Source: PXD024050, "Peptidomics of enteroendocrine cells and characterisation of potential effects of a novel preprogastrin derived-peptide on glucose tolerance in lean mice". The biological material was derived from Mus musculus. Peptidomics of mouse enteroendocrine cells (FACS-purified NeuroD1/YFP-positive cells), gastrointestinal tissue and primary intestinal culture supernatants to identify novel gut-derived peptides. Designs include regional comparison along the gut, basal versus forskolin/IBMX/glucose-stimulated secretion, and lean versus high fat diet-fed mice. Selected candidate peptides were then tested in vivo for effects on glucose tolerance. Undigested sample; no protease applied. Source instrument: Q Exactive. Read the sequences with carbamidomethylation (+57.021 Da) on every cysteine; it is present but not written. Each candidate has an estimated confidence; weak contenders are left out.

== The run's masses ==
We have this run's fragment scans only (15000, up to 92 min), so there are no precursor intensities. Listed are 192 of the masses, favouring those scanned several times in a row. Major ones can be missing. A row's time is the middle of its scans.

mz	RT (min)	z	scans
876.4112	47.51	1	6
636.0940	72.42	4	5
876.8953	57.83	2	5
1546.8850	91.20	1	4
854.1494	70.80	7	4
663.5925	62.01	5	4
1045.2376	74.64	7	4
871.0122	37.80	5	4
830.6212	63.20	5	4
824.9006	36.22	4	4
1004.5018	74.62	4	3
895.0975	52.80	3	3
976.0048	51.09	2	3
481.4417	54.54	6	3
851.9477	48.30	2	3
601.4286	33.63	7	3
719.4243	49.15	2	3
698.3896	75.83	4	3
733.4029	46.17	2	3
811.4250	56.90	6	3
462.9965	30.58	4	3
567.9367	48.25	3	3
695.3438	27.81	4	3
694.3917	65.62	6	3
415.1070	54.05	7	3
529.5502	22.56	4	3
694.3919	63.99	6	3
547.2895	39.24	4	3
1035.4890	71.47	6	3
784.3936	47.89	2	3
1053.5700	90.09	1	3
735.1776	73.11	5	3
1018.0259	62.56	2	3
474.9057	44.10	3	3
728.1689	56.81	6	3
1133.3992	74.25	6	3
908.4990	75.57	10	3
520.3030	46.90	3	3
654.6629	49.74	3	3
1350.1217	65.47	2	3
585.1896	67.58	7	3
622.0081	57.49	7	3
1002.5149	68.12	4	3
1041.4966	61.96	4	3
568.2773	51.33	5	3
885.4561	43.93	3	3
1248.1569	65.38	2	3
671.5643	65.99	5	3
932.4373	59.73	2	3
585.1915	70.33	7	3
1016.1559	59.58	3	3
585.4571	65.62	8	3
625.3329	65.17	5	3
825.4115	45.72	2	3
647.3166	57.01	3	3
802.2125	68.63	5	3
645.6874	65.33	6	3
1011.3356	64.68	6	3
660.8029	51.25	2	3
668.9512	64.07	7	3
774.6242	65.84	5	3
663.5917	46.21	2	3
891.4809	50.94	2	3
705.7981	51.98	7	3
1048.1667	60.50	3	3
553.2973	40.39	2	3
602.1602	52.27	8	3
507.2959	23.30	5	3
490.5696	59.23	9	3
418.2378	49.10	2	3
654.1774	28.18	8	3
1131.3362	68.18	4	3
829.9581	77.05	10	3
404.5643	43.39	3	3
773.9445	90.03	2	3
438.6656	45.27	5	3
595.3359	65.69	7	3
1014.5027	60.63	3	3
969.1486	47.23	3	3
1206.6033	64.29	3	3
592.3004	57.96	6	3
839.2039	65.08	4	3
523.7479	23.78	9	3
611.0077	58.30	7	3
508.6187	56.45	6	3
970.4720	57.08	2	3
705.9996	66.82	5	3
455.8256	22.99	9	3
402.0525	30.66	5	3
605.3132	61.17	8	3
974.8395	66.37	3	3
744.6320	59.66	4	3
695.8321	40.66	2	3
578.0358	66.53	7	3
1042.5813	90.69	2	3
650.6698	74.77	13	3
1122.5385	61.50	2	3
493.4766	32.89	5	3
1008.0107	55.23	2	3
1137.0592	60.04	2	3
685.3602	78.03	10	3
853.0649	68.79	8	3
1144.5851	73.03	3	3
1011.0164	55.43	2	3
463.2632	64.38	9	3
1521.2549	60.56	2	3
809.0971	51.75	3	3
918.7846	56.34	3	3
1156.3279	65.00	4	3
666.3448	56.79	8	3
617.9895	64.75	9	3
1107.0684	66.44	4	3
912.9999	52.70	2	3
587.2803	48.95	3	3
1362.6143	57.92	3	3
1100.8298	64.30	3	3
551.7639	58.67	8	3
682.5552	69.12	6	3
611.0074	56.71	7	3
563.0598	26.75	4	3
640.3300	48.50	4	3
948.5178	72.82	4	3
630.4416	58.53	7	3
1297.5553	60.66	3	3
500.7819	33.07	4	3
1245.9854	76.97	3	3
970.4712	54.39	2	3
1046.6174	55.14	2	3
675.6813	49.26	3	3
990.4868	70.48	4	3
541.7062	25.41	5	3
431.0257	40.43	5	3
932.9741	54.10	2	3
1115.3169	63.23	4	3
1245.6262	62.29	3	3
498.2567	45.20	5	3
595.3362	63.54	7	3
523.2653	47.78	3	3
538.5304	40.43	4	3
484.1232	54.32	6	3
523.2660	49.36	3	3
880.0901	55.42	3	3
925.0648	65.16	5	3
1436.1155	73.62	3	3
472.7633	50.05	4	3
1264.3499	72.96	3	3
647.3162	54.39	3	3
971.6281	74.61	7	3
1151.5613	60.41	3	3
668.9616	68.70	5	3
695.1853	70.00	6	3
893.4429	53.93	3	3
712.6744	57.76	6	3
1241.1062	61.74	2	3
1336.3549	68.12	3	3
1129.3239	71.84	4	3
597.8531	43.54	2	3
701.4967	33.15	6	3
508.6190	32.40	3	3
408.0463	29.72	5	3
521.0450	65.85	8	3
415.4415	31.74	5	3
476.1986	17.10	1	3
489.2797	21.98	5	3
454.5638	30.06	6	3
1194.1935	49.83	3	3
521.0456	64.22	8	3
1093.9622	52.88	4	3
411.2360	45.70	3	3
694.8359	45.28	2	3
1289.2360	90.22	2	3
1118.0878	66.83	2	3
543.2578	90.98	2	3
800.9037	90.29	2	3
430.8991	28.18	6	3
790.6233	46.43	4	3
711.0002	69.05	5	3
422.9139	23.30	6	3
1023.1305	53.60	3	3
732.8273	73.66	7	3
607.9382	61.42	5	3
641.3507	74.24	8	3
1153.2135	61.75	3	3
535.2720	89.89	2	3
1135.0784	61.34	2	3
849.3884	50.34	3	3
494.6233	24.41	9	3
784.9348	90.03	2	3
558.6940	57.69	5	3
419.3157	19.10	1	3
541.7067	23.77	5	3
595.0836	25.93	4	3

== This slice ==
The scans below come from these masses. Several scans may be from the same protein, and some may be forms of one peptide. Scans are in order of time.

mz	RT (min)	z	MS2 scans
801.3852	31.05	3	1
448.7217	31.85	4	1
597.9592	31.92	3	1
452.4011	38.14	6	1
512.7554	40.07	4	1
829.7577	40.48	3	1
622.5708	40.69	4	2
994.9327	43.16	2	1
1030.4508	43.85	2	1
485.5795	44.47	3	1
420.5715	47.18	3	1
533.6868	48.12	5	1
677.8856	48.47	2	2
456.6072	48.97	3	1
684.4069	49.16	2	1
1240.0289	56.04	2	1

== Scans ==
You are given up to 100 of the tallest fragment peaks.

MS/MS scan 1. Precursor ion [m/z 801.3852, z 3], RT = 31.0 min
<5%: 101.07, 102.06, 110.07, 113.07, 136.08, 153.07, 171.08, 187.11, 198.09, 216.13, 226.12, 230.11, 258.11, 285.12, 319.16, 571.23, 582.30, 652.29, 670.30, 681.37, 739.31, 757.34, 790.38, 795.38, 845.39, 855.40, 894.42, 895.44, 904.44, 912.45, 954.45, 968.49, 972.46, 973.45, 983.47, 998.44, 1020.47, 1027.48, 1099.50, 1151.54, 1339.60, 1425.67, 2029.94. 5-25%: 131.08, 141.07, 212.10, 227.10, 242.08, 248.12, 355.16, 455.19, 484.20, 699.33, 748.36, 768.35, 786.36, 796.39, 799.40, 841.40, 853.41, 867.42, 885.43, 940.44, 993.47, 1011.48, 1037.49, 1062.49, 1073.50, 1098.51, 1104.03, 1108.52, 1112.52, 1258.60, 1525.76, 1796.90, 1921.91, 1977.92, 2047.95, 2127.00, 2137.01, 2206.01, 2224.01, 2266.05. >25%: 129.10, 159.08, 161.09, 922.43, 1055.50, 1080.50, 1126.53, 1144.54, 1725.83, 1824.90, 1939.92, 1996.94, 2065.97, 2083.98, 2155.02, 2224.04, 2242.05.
Best candidate: KSPEQESVSTAPQRAEVDGSASAA (high, 99%)
Source protein: Spartin (Spart, Q8R1X6)
Peak identities:
- imm. Q, 101.07
- imm. E, 102.06
- internal SA-CO, 131.08
- internal SA-H2O, 141.07
- internal SA, 159.08
- y2, 161.09
- internal SV, 187.11
- b2, 216.13
- internal PQ, 226.12
- internal PE, 227.10
- y3-H2O, 230.11
- y3, 248.12
- internal EQ, 258.11
- y4, 319.16
- internal PEQ, 355.16
- internal PEQE, 484.20
- internal PQRAE, 582.30
- internal PEQESV, 670.30
- b6, 699.33
- b7-H2O, 768.35
- b7, 786.36
- b15-NH3²⁺, 790.38
- precursor-H2O³⁺, 795.38
- b8-H2O, 867.42
- b8, 885.43
- b17-NH3²⁺, 904.44
- b9-H2O, 954.45
- b9, 972.46
- b10-H2O, 1055.50
- b10, 1073.50
- b22-H2O²⁺, 1112.52
- b11-H2O, 1126.53
- b11, 1144.54
- y13, 1258.60
- b14, 1525.76
- b16, 1725.83
- a17, 1796.90
- b17, 1824.90
- b18-H2O, 1921.91
- b18, 1939.92
- b19, 1996.94
- b20-H2O, 2065.97
- b20, 2083.98
- b21-H2O, 2137.01
- b21, 2155.02
- b22-H2O, 2224.04
- b22, 2242.05

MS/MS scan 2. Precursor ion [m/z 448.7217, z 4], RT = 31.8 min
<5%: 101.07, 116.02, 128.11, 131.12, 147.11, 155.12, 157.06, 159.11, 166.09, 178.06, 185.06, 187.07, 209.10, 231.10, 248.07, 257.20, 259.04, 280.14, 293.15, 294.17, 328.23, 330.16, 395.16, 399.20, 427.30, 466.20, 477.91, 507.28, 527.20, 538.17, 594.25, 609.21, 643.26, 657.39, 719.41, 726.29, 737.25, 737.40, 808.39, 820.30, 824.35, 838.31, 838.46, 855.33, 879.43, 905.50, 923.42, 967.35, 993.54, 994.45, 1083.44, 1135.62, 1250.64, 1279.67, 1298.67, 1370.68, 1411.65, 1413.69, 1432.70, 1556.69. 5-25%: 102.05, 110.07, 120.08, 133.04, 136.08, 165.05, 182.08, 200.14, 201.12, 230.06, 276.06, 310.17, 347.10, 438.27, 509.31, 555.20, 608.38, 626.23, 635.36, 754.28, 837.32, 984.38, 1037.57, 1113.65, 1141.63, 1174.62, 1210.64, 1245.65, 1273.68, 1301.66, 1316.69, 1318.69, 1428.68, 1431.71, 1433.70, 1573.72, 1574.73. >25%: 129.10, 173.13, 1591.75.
Best candidate: SLCDAAHAQTEVAKKY (high, 99%)
Source protein: Mitochondrial import receptor subunit TOM70 (Tomm70, Q9CZW5)
Peak identities:
- imm. Q, 101.07
- imm. E, 102.05
- imm. H, 110.07
- imm. C(cam), 133.04
- imm. Y, 136.08
- a2, 173.13
- y1, 182.08
- internal DA, 187.07
- internal AK, 200.14
- b2, 201.12
- internal AH, 209.10
- internal TE, 231.10
- internal CD-CO, 248.07
- internal KK, 257.20
- internal CD, 276.06
- internal AAH, 280.14
- y2-NH3, 293.15
- y2, 310.17
- internal AKK, 328.23
- internal TEV, 330.16
- internal CDA, 347.10
- internal DAAH, 395.16
- internal VAKK, 427.30
- y3, 438.27
- y13³⁺, 477.91
- y4, 509.31
- y5, 608.38
- y6-H2O, 719.41
- y7, 838.46
- y10, 1174.62
- y11, 1245.65
- y12-H2O, 1298.67
- y12, 1316.69
- y13, 1431.71
- y14-H2O, 1573.72
- y14-NH3, 1574.73
- y14, 1591.75

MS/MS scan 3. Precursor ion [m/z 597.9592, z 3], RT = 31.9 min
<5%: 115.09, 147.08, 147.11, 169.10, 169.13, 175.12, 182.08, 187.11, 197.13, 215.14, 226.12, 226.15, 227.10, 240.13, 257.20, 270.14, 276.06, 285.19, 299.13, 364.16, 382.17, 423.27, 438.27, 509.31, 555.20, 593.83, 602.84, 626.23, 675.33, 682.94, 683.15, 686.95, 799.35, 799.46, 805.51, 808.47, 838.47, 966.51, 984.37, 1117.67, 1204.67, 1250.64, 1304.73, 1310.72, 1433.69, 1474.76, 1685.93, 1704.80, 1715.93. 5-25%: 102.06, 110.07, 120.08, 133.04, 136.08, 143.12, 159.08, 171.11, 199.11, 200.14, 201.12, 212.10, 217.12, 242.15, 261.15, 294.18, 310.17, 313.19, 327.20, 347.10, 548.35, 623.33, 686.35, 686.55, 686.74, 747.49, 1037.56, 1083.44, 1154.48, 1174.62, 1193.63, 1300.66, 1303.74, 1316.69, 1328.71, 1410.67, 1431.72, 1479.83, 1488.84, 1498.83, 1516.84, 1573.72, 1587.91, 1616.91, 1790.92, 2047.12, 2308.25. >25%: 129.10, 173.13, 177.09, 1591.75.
The same neutral mass as scan 2, in a different charge state and at about the same time. Recurring here: scan 2's y2, y3, y4, y7, y10, y12, y13 and y14.
Best candidate: SLCDAAHAQTEVAKKY (high, 99%)
Source protein: Mitochondrial import receptor subunit TOM70 (Tomm70, Q9CZW5)
Peak identities:
- imm. E, 102.06
- imm. H, 110.07
- imm. C(cam), 133.04
- imm. Y, 136.08
- y2-NH3²⁺, 147.08
- a2, 173.13
- y1, 182.08
- b2, 201.12
- y2, 310.17
- internal CDA, 347.10
- y3, 438.27
- y4, 509.31
- y11²⁺, 623.33
- y7, 838.47
- y8, 966.51
- y9, 1037.56
- y10, 1174.62
- y12, 1316.69
- y13, 1431.72
- y14-H2O, 1573.72
- y14, 1591.75

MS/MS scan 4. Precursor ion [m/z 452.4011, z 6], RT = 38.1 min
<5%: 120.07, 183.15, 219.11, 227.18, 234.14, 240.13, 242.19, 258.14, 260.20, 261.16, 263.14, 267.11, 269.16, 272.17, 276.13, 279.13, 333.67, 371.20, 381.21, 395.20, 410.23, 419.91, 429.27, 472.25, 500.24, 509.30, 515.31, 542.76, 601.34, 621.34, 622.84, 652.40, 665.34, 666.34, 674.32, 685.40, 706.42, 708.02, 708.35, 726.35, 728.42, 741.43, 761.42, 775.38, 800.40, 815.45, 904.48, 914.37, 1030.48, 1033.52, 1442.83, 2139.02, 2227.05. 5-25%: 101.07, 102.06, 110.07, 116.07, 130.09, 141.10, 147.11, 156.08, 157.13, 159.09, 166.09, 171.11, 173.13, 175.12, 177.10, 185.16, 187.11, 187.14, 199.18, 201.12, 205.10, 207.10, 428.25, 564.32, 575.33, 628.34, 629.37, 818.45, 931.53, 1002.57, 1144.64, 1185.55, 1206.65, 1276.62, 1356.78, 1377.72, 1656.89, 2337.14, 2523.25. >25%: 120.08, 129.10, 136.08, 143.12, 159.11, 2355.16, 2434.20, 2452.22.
Best candidate: SVAPSKAREYSKEGWEYLKEHSK (high, 99%)
Source protein: MICOS complex subunit MIC13 (Micos13, Q8R404)
Peak identities:
- imm. E, 102.06
- imm. H, 110.07
- y1-H2O, 129.10
- y1-NH3, 130.09
- imm. Y, 136.08
- y1, 147.11
- imm. W, 159.09
- a2, 159.11
- y3-H2O²⁺, 177.10
- b2, 187.11
- y2, 234.14
- b3-H2O, 240.13
- b3, 258.14
- y3, 371.20
- y5, 628.34
- y7, 904.48
- y8, 1033.52
- y10, 1276.62
- y19-H2O, 2337.14
- y19, 2355.16
- y20-H2O, 2434.20
- y20, 2452.22
- y21, 2523.25

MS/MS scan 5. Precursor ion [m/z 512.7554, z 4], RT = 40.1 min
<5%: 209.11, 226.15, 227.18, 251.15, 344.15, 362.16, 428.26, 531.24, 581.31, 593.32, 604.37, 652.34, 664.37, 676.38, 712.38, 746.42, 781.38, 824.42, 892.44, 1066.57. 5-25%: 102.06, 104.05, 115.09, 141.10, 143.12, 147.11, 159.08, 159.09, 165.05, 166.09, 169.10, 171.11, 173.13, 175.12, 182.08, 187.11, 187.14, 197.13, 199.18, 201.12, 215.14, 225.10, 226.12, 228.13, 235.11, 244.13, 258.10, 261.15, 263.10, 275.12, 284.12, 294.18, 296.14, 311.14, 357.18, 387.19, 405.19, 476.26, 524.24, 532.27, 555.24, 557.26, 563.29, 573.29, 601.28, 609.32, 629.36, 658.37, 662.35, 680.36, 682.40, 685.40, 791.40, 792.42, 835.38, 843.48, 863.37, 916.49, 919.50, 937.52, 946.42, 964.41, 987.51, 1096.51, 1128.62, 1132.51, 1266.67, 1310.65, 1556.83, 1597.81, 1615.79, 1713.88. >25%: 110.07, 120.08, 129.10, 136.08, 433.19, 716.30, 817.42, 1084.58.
Best candidate: ASHHPADFTPAVHASLDKF (high, 99%)
Source protein: Hemoglobin subunit alpha (Hba, P01942) (or a close relative)
Peak identities:
- imm. H, 110.07
- imm. F, 120.08
- b2, 159.08
- y1, 166.09
- internal PAD, 284.12
- y2, 294.18
- b3, 296.14
- internal SHH-H2O, 344.15
- internal SHH, 362.16
- internal ASLD, 387.19
- b4, 433.19
- internal PAVHA, 476.26
- b10²⁺, 531.24
- internal PAVHAS, 563.29
- a6, 573.29
- y11²⁺, 593.32
- b6, 601.28
- y5, 609.32
- y6-H2O, 662.35
- y6, 680.36
- b7, 716.30
- y7, 817.42
- a8, 835.38
- b8, 863.37
- y8, 916.49
- b9-H2O, 946.42
- b9, 964.41
- y9, 987.51
- y10-H2O, 1066.57
- y10, 1084.58
- b11, 1132.51
- y15-H2O, 1597.81
- y15, 1615.79

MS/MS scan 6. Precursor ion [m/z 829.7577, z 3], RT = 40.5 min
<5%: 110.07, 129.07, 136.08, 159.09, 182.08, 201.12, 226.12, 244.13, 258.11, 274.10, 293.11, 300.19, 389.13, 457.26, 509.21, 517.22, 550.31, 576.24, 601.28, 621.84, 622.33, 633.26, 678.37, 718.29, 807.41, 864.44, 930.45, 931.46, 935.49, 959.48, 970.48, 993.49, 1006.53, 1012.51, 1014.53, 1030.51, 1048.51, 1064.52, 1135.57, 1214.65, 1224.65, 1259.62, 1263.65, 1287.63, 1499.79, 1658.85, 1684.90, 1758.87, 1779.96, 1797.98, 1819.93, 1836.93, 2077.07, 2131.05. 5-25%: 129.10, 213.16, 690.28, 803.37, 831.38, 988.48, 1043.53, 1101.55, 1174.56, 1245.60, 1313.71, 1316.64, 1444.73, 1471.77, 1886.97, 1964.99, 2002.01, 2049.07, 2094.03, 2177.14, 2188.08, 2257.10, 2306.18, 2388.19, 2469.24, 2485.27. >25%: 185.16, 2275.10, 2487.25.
Best candidate: VLSGEDKSNIKAAWGKIGGHGAEY (high, 99%)
Source protein: Hemoglobin subunit alpha (Hba, P01942) (or a close relative)
Peak identities:
- imm. H, 110.07
- internal GA, 129.07
- imm. Y, 136.08
- imm. W, 159.09
- y1, 182.08
- a2, 185.16
- internal LS, 201.12
- b2, 213.16
- internal DK, 244.13
- internal GAE, 258.11
- internal SGE, 274.10
- y2-H2O, 293.11
- b3, 300.19
- internal SGED, 389.13
- internal KAAW, 457.26
- y5, 576.24
- b6, 601.28
- b12²⁺, 621.84
- y6, 633.26
- y7, 690.28
- y8, 803.37
- b9, 930.45
- y9, 931.46
- y18-NH3²⁺, 935.49
- y10-H2O, 970.48
- y10, 988.48
- b10, 1043.53
- y11, 1174.56
- b12-H2O, 1224.65
- y12, 1245.60
- b13, 1313.71
- y13, 1316.64
- y14, 1444.73
- b14, 1499.79
- b16, 1684.90
- y17, 1758.87
- b17-H2O, 1779.96
- b17, 1797.98
- y19, 2002.01
- b20, 2049.07
- y20, 2131.05
- b22, 2177.14
- y21, 2188.08
- y22-H2O, 2257.10
- y22, 2275.10
- b23, 2306.18
- y23, 2388.19
- precursor, 2487.25

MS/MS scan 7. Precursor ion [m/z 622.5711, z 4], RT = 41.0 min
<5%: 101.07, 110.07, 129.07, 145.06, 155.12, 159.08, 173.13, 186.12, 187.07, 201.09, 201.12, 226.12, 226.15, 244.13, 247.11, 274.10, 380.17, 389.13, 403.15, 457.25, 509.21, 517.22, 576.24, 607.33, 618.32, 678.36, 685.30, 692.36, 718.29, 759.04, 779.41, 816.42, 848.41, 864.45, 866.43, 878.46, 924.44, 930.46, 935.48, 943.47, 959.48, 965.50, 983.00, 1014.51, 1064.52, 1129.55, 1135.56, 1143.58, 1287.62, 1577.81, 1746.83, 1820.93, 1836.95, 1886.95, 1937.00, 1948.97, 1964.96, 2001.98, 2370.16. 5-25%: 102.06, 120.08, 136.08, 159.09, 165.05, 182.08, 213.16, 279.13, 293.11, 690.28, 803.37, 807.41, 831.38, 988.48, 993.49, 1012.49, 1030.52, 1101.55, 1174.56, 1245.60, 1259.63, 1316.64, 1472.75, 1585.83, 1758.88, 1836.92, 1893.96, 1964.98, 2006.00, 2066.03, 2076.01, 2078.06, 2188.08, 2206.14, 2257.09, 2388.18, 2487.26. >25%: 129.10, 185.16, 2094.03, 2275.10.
Same neutral mass as scan 6, at another charge and at about the same time. The peaks in common include that scan's y11, y12, y13, y17, y19, y21, y22 and y23.
Best candidate: VLSGEDKSNIKAAWGKIGGHGAEY (high, 99%)
Source protein: Hemoglobin subunit alpha (Hba, P01942) (or a close relative)
Peak identities:
- internal GA-CO, 101.07
- imm. E, 102.06
- imm. H, 110.07
- internal GA, 129.07
- imm. Y, 136.08
- internal SG, 145.06
- internal GE-CO, 159.08
- imm. W, 159.09
- internal LS-CO, 173.13
- y1, 182.08
- a2, 185.16
- internal GK, 186.12
- internal GE, 187.07
- internal AE, 201.09
- internal LS, 201.12
- b2, 213.16
- internal DK, 244.13
- internal SGE, 274.10
- y2-H2O, 293.11
- internal SGED, 389.13
- internal KAAW, 457.25
- y5, 576.24
- precursor-NH3⁴⁺, 618.32
- y7, 690.28
- y22³⁺, 759.04
- y15²⁺, 779.41
- y8, 803.37
- b8, 816.42
- b9, 930.46
- y18-NH3²⁺, 935.48
- y10, 988.48
- y22-NH3²⁺, 1129.55
- y11, 1174.56
- y12, 1245.60
- y13, 1316.64
- y17, 1758.88
- y19, 2001.98
- y21, 2188.08
- y22-H2O, 2257.09
- y22, 2275.10
- y23-H2O, 2370.16
- y23, 2388.18
- precursor, 2487.26

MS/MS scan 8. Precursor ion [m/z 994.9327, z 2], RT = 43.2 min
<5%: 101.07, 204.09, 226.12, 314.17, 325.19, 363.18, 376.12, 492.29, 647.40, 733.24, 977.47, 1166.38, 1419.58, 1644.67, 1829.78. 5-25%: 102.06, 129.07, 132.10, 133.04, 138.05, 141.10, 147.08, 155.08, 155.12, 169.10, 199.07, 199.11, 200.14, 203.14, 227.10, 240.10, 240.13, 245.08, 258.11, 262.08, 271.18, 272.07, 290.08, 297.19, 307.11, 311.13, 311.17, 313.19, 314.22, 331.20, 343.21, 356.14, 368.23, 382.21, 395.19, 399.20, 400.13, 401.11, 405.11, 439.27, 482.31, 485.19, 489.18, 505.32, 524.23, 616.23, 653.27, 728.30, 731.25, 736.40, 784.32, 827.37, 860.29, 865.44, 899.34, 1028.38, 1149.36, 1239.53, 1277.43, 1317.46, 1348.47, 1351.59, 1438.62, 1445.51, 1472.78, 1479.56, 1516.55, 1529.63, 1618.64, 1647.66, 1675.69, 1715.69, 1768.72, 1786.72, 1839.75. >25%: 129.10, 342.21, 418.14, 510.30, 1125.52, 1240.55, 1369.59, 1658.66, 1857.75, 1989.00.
Best candidate: KAAAPAPEEEMDECEQAL (high, 99%)
Source protein: Elongation factor 1-gamma (Eef1g, Q9D8N0)
Peak identities:
- imm. E, 102.06
- y1, 132.10
- imm. C(cam), 133.04
- internal AP-CO, 141.10
- internal AP, 169.10
- internal PE-CO, 199.11
- b2, 200.14
- y2, 203.14
- internal PE, 227.10
- internal EQ-H2O, 240.10
- internal AAP, 240.13
- internal DE, 245.08
- internal EQ, 258.11
- internal EC-CO, 262.08
- b3, 271.18
- internal EC-H2O, 272.07
- internal EC, 290.08
- internal AAAP, 311.17
- y3-H2O, 313.19
- y3-NH3, 314.17
- a4, 314.22
- b4-NH3, 325.19
- y3, 331.20
- b4, 342.21
- internal PEE, 356.14
- internal EMD, 376.12
- internal PAPE, 395.19
- internal CEQ-H2O, 400.13
- internal DEC, 405.11
- internal CEQ, 418.14
- b5, 439.27
- a6, 482.31
- internal PEEE, 485.19
- internal CEQA, 489.18
- b6-H2O, 492.29
- b6, 510.30
- internal PAPEE, 524.23
- internal PEEEM, 616.23
- internal PAPEEE, 653.27
- internal PEEEMD, 731.25
- b8, 736.40
- b9, 865.44
- b11, 1125.52
- b12, 1240.55
- b13-H2O, 1351.59
- b13, 1369.59
- y12, 1479.56
- b14, 1529.63
- y14, 1647.66
- b15, 1658.66
- b16-H2O, 1768.72
- b16, 1786.72
- b17-H2O, 1839.75
- b17, 1857.75

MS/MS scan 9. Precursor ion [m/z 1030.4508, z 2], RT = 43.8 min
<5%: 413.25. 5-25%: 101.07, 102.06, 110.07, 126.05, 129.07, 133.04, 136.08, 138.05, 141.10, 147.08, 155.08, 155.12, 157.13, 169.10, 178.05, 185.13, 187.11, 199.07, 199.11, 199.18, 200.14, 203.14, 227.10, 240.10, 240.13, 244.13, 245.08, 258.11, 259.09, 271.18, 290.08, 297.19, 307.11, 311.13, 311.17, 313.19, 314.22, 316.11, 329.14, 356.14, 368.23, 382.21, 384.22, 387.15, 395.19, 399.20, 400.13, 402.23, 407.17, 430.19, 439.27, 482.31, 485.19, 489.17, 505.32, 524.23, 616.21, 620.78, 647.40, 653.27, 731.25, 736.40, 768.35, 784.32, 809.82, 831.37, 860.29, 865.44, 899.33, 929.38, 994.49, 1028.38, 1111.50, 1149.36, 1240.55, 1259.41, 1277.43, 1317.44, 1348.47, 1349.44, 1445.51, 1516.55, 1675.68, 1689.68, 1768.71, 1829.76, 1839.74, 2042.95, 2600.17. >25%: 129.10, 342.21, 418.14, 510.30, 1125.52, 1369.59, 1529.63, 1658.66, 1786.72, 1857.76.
Relative to scan 8, this peptide measures about 71.04 Da heavier. The peaks in common include scan 8's b9, b11, b12, b13, b14, b15, b16 and b17. Shifted by that mass: scan 8's y1 to 203.14 (y2 here), y3 to 402.23 (y4 here).
Best candidate: KAAAPAPEEEMDECEQALA (high, 99%)
Source protein: Elongation factor 1-gamma (Eef1g, Q9D8N0)
Peak identities:
- imm. Q, 101.07
- imm. E, 102.06
- imm. C(cam), 133.04
- internal AP-CO, 141.10
- internal AP, 169.10
- y2-H2O, 185.13
- internal PE-CO, 199.11
- b2, 200.14
- y2, 203.14
- internal PE, 227.10
- internal EQ-H2O, 240.10
- internal AAP, 240.13
- internal DE, 245.08
- internal EQ, 258.11
- internal EE, 259.09
- b3, 271.18
- internal EC, 290.08
- internal EQA-H2O, 311.13
- internal AAAP, 311.17
- internal QAL, 313.19
- a4, 314.22
- internal EQA, 329.14
- b4, 342.21
- internal PEE, 356.14
- y4-H2O, 384.22
- internal PAPE, 395.19
- internal CEQ-H2O, 400.13
- y4, 402.23
- internal CEQ, 418.14
- b5, 439.27
- a6, 482.31
- internal PEEE, 485.19
- internal CEQA, 489.17
- b6, 510.30
- b12²⁺, 620.78
- internal PAPEEE, 653.27
- internal PEEEMD, 731.25
- b8, 736.40
- b9, 865.44
- b17²⁺, 929.38
- b10, 994.49
- b11, 1125.52
- b12, 1240.55
- b13, 1369.59
- b14, 1529.63
- b15, 1658.66
- b16-H2O, 1768.71
- b16, 1786.72
- a17, 1829.76
- b17-H2O, 1839.74
- b17, 1857.76

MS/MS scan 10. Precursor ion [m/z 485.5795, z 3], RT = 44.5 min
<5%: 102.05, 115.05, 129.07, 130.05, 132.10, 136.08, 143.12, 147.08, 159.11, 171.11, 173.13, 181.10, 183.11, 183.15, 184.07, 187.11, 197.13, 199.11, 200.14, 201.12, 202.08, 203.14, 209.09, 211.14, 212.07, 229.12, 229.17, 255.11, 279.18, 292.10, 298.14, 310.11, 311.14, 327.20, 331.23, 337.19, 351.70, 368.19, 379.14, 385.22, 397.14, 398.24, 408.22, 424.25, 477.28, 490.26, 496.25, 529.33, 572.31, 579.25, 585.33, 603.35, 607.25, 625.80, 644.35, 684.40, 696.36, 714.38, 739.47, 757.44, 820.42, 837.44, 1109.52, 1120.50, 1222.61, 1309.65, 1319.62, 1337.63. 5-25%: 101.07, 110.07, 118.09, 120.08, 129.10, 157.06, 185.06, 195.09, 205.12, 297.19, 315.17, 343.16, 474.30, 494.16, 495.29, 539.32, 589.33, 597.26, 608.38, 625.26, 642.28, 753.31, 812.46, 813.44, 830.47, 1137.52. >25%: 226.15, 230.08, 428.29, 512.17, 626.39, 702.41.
Best candidate: HGDSDLQLDRISV (high, 99%)
Source protein: Tubulin beta-5 chain (Tubb5, P99024)
Peak identities:
- imm. H, 110.07
- y1, 118.09
- y2-H2O, 187.11
- b2, 195.09
- y2, 205.12
- b3-H2O, 292.10
- b3, 310.11
- b4-H2O, 379.14
- internal LDR, 385.22
- b4, 397.14
- y4, 474.30
- b5-H2O, 494.16
- b5, 512.17
- y5, 589.33
- a6, 597.26
- b6-H2O, 607.25
- b6, 625.26
- b11²⁺, 625.80
- y6-H2O, 684.40
- y6, 702.41
- b7, 753.31
- y7-H2O, 812.46
- y7-NH3, 813.44
- y7, 830.47
- b10-NH3, 1120.50
- b10, 1137.52
- a12, 1309.65
- b12-H2O, 1319.62
- b12, 1337.63

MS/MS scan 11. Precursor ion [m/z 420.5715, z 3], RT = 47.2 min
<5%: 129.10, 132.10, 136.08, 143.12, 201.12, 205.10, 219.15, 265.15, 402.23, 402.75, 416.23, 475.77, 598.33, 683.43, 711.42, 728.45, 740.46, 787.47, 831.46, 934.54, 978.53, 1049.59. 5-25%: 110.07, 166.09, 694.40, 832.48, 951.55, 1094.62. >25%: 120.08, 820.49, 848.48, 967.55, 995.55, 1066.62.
Best candidate: PVTNGLKDGIVF (medium, 80%)
Source protein: Vang-like protein 2 (Vangl2, Q91ZD4), if the peptide is right
Peak identities:
- imm. F, 120.08
- y1, 166.09
- internal VT, 201.12
- y2, 265.15
- y8-NH3²⁺, 416.23
- y8-NH3, 831.46
- y8, 848.48
- a10, 967.55
- b10-NH3, 978.53
- b10, 995.55
- a11, 1066.62
- b11, 1094.62

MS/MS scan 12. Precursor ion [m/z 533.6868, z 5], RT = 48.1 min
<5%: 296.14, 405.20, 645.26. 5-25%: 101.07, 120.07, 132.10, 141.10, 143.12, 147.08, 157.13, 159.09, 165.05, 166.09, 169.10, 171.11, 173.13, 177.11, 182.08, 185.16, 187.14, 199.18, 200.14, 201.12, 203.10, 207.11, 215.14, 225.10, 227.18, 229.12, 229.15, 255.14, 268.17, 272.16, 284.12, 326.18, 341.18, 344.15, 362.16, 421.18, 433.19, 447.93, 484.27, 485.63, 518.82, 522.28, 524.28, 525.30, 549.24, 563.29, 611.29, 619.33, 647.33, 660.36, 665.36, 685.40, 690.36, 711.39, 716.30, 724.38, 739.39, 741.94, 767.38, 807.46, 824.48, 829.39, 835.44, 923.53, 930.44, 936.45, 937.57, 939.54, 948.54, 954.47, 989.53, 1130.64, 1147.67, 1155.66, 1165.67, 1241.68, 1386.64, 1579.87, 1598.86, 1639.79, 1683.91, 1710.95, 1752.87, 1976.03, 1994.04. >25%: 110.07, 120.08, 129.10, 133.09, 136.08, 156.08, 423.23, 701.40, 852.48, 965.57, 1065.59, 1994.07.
Best candidate: KLLSHCLLVTLASHHPADFTPAVH (high, 99%)
Source protein: Hemoglobin subunit alpha (Hba, P01942) (or a close relative)
Peak identities:
- imm. H, 110.07
- imm. F, 120.08
- internal PA-CO, 141.10
- internal AV-CO, 143.12
- y1, 156.08
- internal PA, 169.10
- internal AV, 171.11
- internal LS-CO, 173.13
- internal TL-CO, 187.14
- internal LL-CO, 199.18
- internal LS, 201.12
- internal TL, 215.14
- internal SH, 225.10
- internal LL, 227.18
- y2, 255.14
- internal PAV, 268.17
- internal LAS, 272.16
- internal PAD, 284.12
- internal ASH, 296.14
- y3, 326.18
- internal SHH-H2O, 344.15
- internal SHH, 362.16
- internal HPAD, 421.18
- y4, 423.23
- internal ASHH, 433.19
- y5, 524.28
- b14³⁺, 525.30
- b18³⁺, 665.36
- b6, 739.39
- a7, 824.48
- b7-NH3, 835.44
- b7, 852.48
- y9-H2O, 936.45
- a8, 937.57
- b8-NH3, 948.54
- y9, 954.47
- b8, 965.57
- b10-H2O, 1147.67
- b10, 1165.67
- y13, 1386.64
- b15, 1710.95
- b18-H2O, 1976.03
- b18, 1994.07

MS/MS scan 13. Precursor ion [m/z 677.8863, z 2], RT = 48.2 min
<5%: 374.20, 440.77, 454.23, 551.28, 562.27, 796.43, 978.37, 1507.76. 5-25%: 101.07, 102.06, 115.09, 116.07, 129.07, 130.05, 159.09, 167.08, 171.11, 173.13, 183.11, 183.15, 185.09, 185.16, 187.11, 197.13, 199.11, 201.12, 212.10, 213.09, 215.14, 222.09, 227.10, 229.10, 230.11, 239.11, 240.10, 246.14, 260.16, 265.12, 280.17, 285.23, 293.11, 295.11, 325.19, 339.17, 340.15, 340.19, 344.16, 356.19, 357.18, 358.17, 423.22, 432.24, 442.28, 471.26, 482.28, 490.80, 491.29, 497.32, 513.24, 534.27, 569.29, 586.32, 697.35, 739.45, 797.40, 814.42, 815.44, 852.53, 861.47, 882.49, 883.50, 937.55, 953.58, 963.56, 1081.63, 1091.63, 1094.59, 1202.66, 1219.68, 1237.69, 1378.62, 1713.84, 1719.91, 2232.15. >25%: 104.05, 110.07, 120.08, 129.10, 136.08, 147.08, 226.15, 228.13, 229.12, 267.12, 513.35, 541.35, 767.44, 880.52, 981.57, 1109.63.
Best candidate: RALTVPELTQQV (high, 99%)
Source protein: Tubulin beta-5 chain (Tubb5, P99024)
Peak identities:
- imm. Q, 101.07
- imm. E, 102.06
- y2-H2O, 228.13
- y2-NH3, 229.12
- y2, 246.14
- internal PEL, 340.19
- y3-H2O, 356.19
- y3-NH3, 357.18
- internal TQQ, 358.17
- y3, 374.20
- b8²⁺, 440.77
- b4, 442.28
- internal LTQQ, 471.26
- b9-H2O²⁺, 482.28
- b9²⁺, 491.29
- a5, 513.35
- b5, 541.35
- internal PELTQ, 569.29
- internal PELTQQ, 697.35
- a7, 739.45
- b7, 767.44
- y7-H2O, 796.43
- y7-NH3, 797.40
- y7, 814.42
- a8, 852.53
- b8, 880.52
- a9, 953.58
- b9-H2O, 963.56
- b9, 981.57
- a10, 1081.63
- b10-H2O, 1091.63
- b10, 1109.63
- b11-H2O, 1219.68
- b11, 1237.69

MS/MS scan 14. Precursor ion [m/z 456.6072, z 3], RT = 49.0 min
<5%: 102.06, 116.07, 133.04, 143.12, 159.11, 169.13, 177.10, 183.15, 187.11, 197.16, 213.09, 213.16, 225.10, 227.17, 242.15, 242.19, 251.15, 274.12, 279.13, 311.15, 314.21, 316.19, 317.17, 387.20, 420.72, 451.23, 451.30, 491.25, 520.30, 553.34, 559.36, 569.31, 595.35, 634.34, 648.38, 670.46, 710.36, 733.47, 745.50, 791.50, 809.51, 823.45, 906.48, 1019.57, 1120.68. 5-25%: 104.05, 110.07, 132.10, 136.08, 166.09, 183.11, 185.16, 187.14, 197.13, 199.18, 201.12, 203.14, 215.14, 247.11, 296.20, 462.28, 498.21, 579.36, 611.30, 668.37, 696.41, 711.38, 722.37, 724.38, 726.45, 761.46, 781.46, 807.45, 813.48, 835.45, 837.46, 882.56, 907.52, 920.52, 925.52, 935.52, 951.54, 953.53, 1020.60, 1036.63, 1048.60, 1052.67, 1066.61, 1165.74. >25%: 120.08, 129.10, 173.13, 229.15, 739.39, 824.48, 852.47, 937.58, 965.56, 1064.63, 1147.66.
Compared with scan 12, the neutral mass is about 1296.60 Da lighter. Shared peaks include that scan's b6, b7 and b8.
Best candidate: KLLSHCLLVTLA (high, 99%)
Source protein: Hemoglobin subunit alpha (Hba, P01942) (or a close relative)
Peak identities:
- imm. H, 110.07
- imm. C(cam), 133.04
- b3-H2O²⁺, 169.13
- y2, 203.14
- b2, 242.19
- internal LLS-H2O, 296.20
- internal LLS, 314.21
- internal CLL, 387.20
- internal LSHC, 498.21
- b5, 579.36
- b6-NH3, 722.37
- b6, 739.39
- a7, 824.48
- b7-NH3, 835.45
- b7, 852.47
- b8, 965.56
- a9, 1036.63
- b9, 1064.63
- b10-H2O, 1147.66

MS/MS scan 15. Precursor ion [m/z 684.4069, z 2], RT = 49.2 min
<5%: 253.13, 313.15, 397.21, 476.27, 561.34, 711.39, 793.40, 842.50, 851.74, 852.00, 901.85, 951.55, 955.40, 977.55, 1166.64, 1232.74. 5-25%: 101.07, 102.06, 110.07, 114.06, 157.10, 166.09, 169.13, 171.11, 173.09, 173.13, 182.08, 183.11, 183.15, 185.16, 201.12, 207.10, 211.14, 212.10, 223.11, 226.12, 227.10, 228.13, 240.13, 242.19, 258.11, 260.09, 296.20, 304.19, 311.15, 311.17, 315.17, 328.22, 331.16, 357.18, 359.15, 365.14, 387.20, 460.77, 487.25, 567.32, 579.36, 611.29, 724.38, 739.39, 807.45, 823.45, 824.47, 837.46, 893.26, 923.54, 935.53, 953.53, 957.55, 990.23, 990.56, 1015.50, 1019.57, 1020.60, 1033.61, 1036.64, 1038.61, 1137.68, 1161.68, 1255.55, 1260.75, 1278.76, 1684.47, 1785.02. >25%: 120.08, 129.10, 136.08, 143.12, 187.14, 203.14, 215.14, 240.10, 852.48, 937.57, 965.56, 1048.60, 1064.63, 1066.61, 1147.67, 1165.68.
Same neutral mass as scan 14, at another charge and at about the same time. Shared peaks include scan 14's b2, b5, b6, b7, b8, b9 and y2.
Best candidate: KLLSHCLLVTLA (high, 99%)
Source protein: Hemoglobin subunit alpha (Hba, P01942) (or a close relative)
Peak identities:
- imm. H, 110.07
- y2, 203.14
- b2, 242.19
- y3, 304.19
- internal CLL, 387.20
- b5, 579.36
- a6, 711.39
- b6, 739.39
- b7, 852.48
- a8, 937.57
- b8, 965.56
- a9, 1036.64
- b9, 1064.63
- a10, 1137.68
- b10-H2O, 1147.67
- b10, 1165.68
- b11-H2O, 1260.75
- b11, 1278.76

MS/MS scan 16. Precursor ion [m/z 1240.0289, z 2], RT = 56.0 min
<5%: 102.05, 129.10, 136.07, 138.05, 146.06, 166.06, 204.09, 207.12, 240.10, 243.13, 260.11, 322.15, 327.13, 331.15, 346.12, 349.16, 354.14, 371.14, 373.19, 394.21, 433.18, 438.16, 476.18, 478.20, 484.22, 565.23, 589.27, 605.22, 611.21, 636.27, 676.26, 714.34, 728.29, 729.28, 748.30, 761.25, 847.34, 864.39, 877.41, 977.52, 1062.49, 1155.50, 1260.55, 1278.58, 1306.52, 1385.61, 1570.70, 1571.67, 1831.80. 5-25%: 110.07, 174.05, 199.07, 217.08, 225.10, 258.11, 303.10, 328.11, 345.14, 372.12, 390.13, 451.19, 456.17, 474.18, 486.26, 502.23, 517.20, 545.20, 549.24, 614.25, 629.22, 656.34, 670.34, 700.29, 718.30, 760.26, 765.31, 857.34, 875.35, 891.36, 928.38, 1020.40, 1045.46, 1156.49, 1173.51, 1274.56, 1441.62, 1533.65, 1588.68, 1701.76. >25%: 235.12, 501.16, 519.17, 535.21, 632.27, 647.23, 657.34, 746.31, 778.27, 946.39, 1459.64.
Best candidate: [Acetyl]-MESEQMLEGQTQVAENPHSEY (high, 99%)
Source protein: Protein dpy-30 homolog (Dpy30, Q99LT0)
Peak identities:
- imm. E, 102.05
- imm. H, 110.07
- imm. Y, 136.07
- b1, 174.05
- internal ES-H2O, 199.07
- internal ES, 217.08
- internal HS, 225.10
- internal PH, 235.12
- internal EQ-H2O, 240.10
- internal EQ, 258.11
- internal QM, 260.11
- b2, 303.10
- internal PHS, 322.15
- internal SEQ-H2O, 327.13
- internal SEQ, 345.14
- internal NPH, 349.16
- b3-H2O, 372.12
- internal QML, 373.19
- b3, 390.13
- internal PHSE, 451.19
- internal ESEQ, 474.18
- internal SEQM, 476.18
- internal ENPH, 478.20
- b4-H2O, 501.16
- internal EQML, 502.23
- y4-H2O, 517.20
- b4, 519.17
- y4, 535.21
- y5-H2O, 614.25
- b5-H2O, 629.22
- y5, 632.27
- b5, 647.23
- y6-H2O, 728.29
- y6-NH3, 729.28
- y6, 746.31
- b6-H2O, 760.26
- b6-NH3, 761.25
- b6, 778.27
- y7-H2O, 857.34
- y7, 875.35
- b7, 891.36
- y8-H2O, 928.38
- y8, 946.39
- b8, 1020.40
- y9, 1045.46
- y10-H2O, 1155.50
- y10-NH3, 1156.49
- y10, 1173.51
- y11, 1274.56
- b11, 1306.52
- y13-H2O, 1441.62
- y13, 1459.64
- b13, 1533.65
- y14-NH3, 1571.67
- y14, 1588.68
- y15, 1701.76

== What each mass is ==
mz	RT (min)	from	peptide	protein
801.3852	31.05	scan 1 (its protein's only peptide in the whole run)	KSPEQESVSTAPQRAEVDGSASAA	Spart (rests on one peptide)
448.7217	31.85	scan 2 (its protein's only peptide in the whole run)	SLCDAAHAQTEVAKKY	Tomm70 (rests on one peptide)
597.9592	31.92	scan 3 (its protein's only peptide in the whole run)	SLCDAAHAQTEVAKKY	Tomm70 (rests on one peptide)
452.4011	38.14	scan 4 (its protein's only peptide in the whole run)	SVAPSKAREYSKEGWEYLKEHSK	Micos13 (rests on one peptide)
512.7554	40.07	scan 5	ASHHPADFTPAVHASLDKF	Hba (or a close relative)
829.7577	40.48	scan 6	VLSGEDKSNIKAAWGKIGGHGAEY	Hba (or a close relative)
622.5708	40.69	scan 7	VLSGEDKSNIKAAWGKIGGHGAEY	Hba (or a close relative)
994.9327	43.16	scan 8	KAAAPAPEEEMDECEQAL	Eef1g
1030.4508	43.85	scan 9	KAAAPAPEEEMDECEQALA	Eef1g
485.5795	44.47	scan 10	HGDSDLQLDRISV	Tubb5
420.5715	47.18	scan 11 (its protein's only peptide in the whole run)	PVTNGLKDGIVF (uncertain)	Vangl2, if the peptide is right (rests on one peptide)
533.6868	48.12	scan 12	KLLSHCLLVTLASHHPADFTPAVH	Hba (or a close relative)
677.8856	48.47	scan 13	RALTVPELTQQV	Tubb5
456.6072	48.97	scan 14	KLLSHCLLVTLA	Hba (or a close relative)
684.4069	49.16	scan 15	KLLSHCLLVTLA	Hba (or a close relative)
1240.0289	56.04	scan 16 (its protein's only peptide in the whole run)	[Acetyl]-MESEQMLEGQTQVAENPHSEY	Dpy30 (rests on one peptide)

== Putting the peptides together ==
- Scans 5, 6, 7, 12, 14 and 15: 4 peptides of Hemoglobin subunit alpha (Hba, P01942). These scans cover residues 2-25 and 100-129 of its 142 residues.
- Scans 8 and 9: 2 peptides of Elongation factor 1-gamma (Eef1g, Q9D8N0). These scans cover residues 253-271 of its 437 residues.
- Scans 10 and 13: 2 peptides of Tubulin beta-5 chain (Tubb5, P99024). These scans cover residues 37-49 and 282-293 of its 444 residues.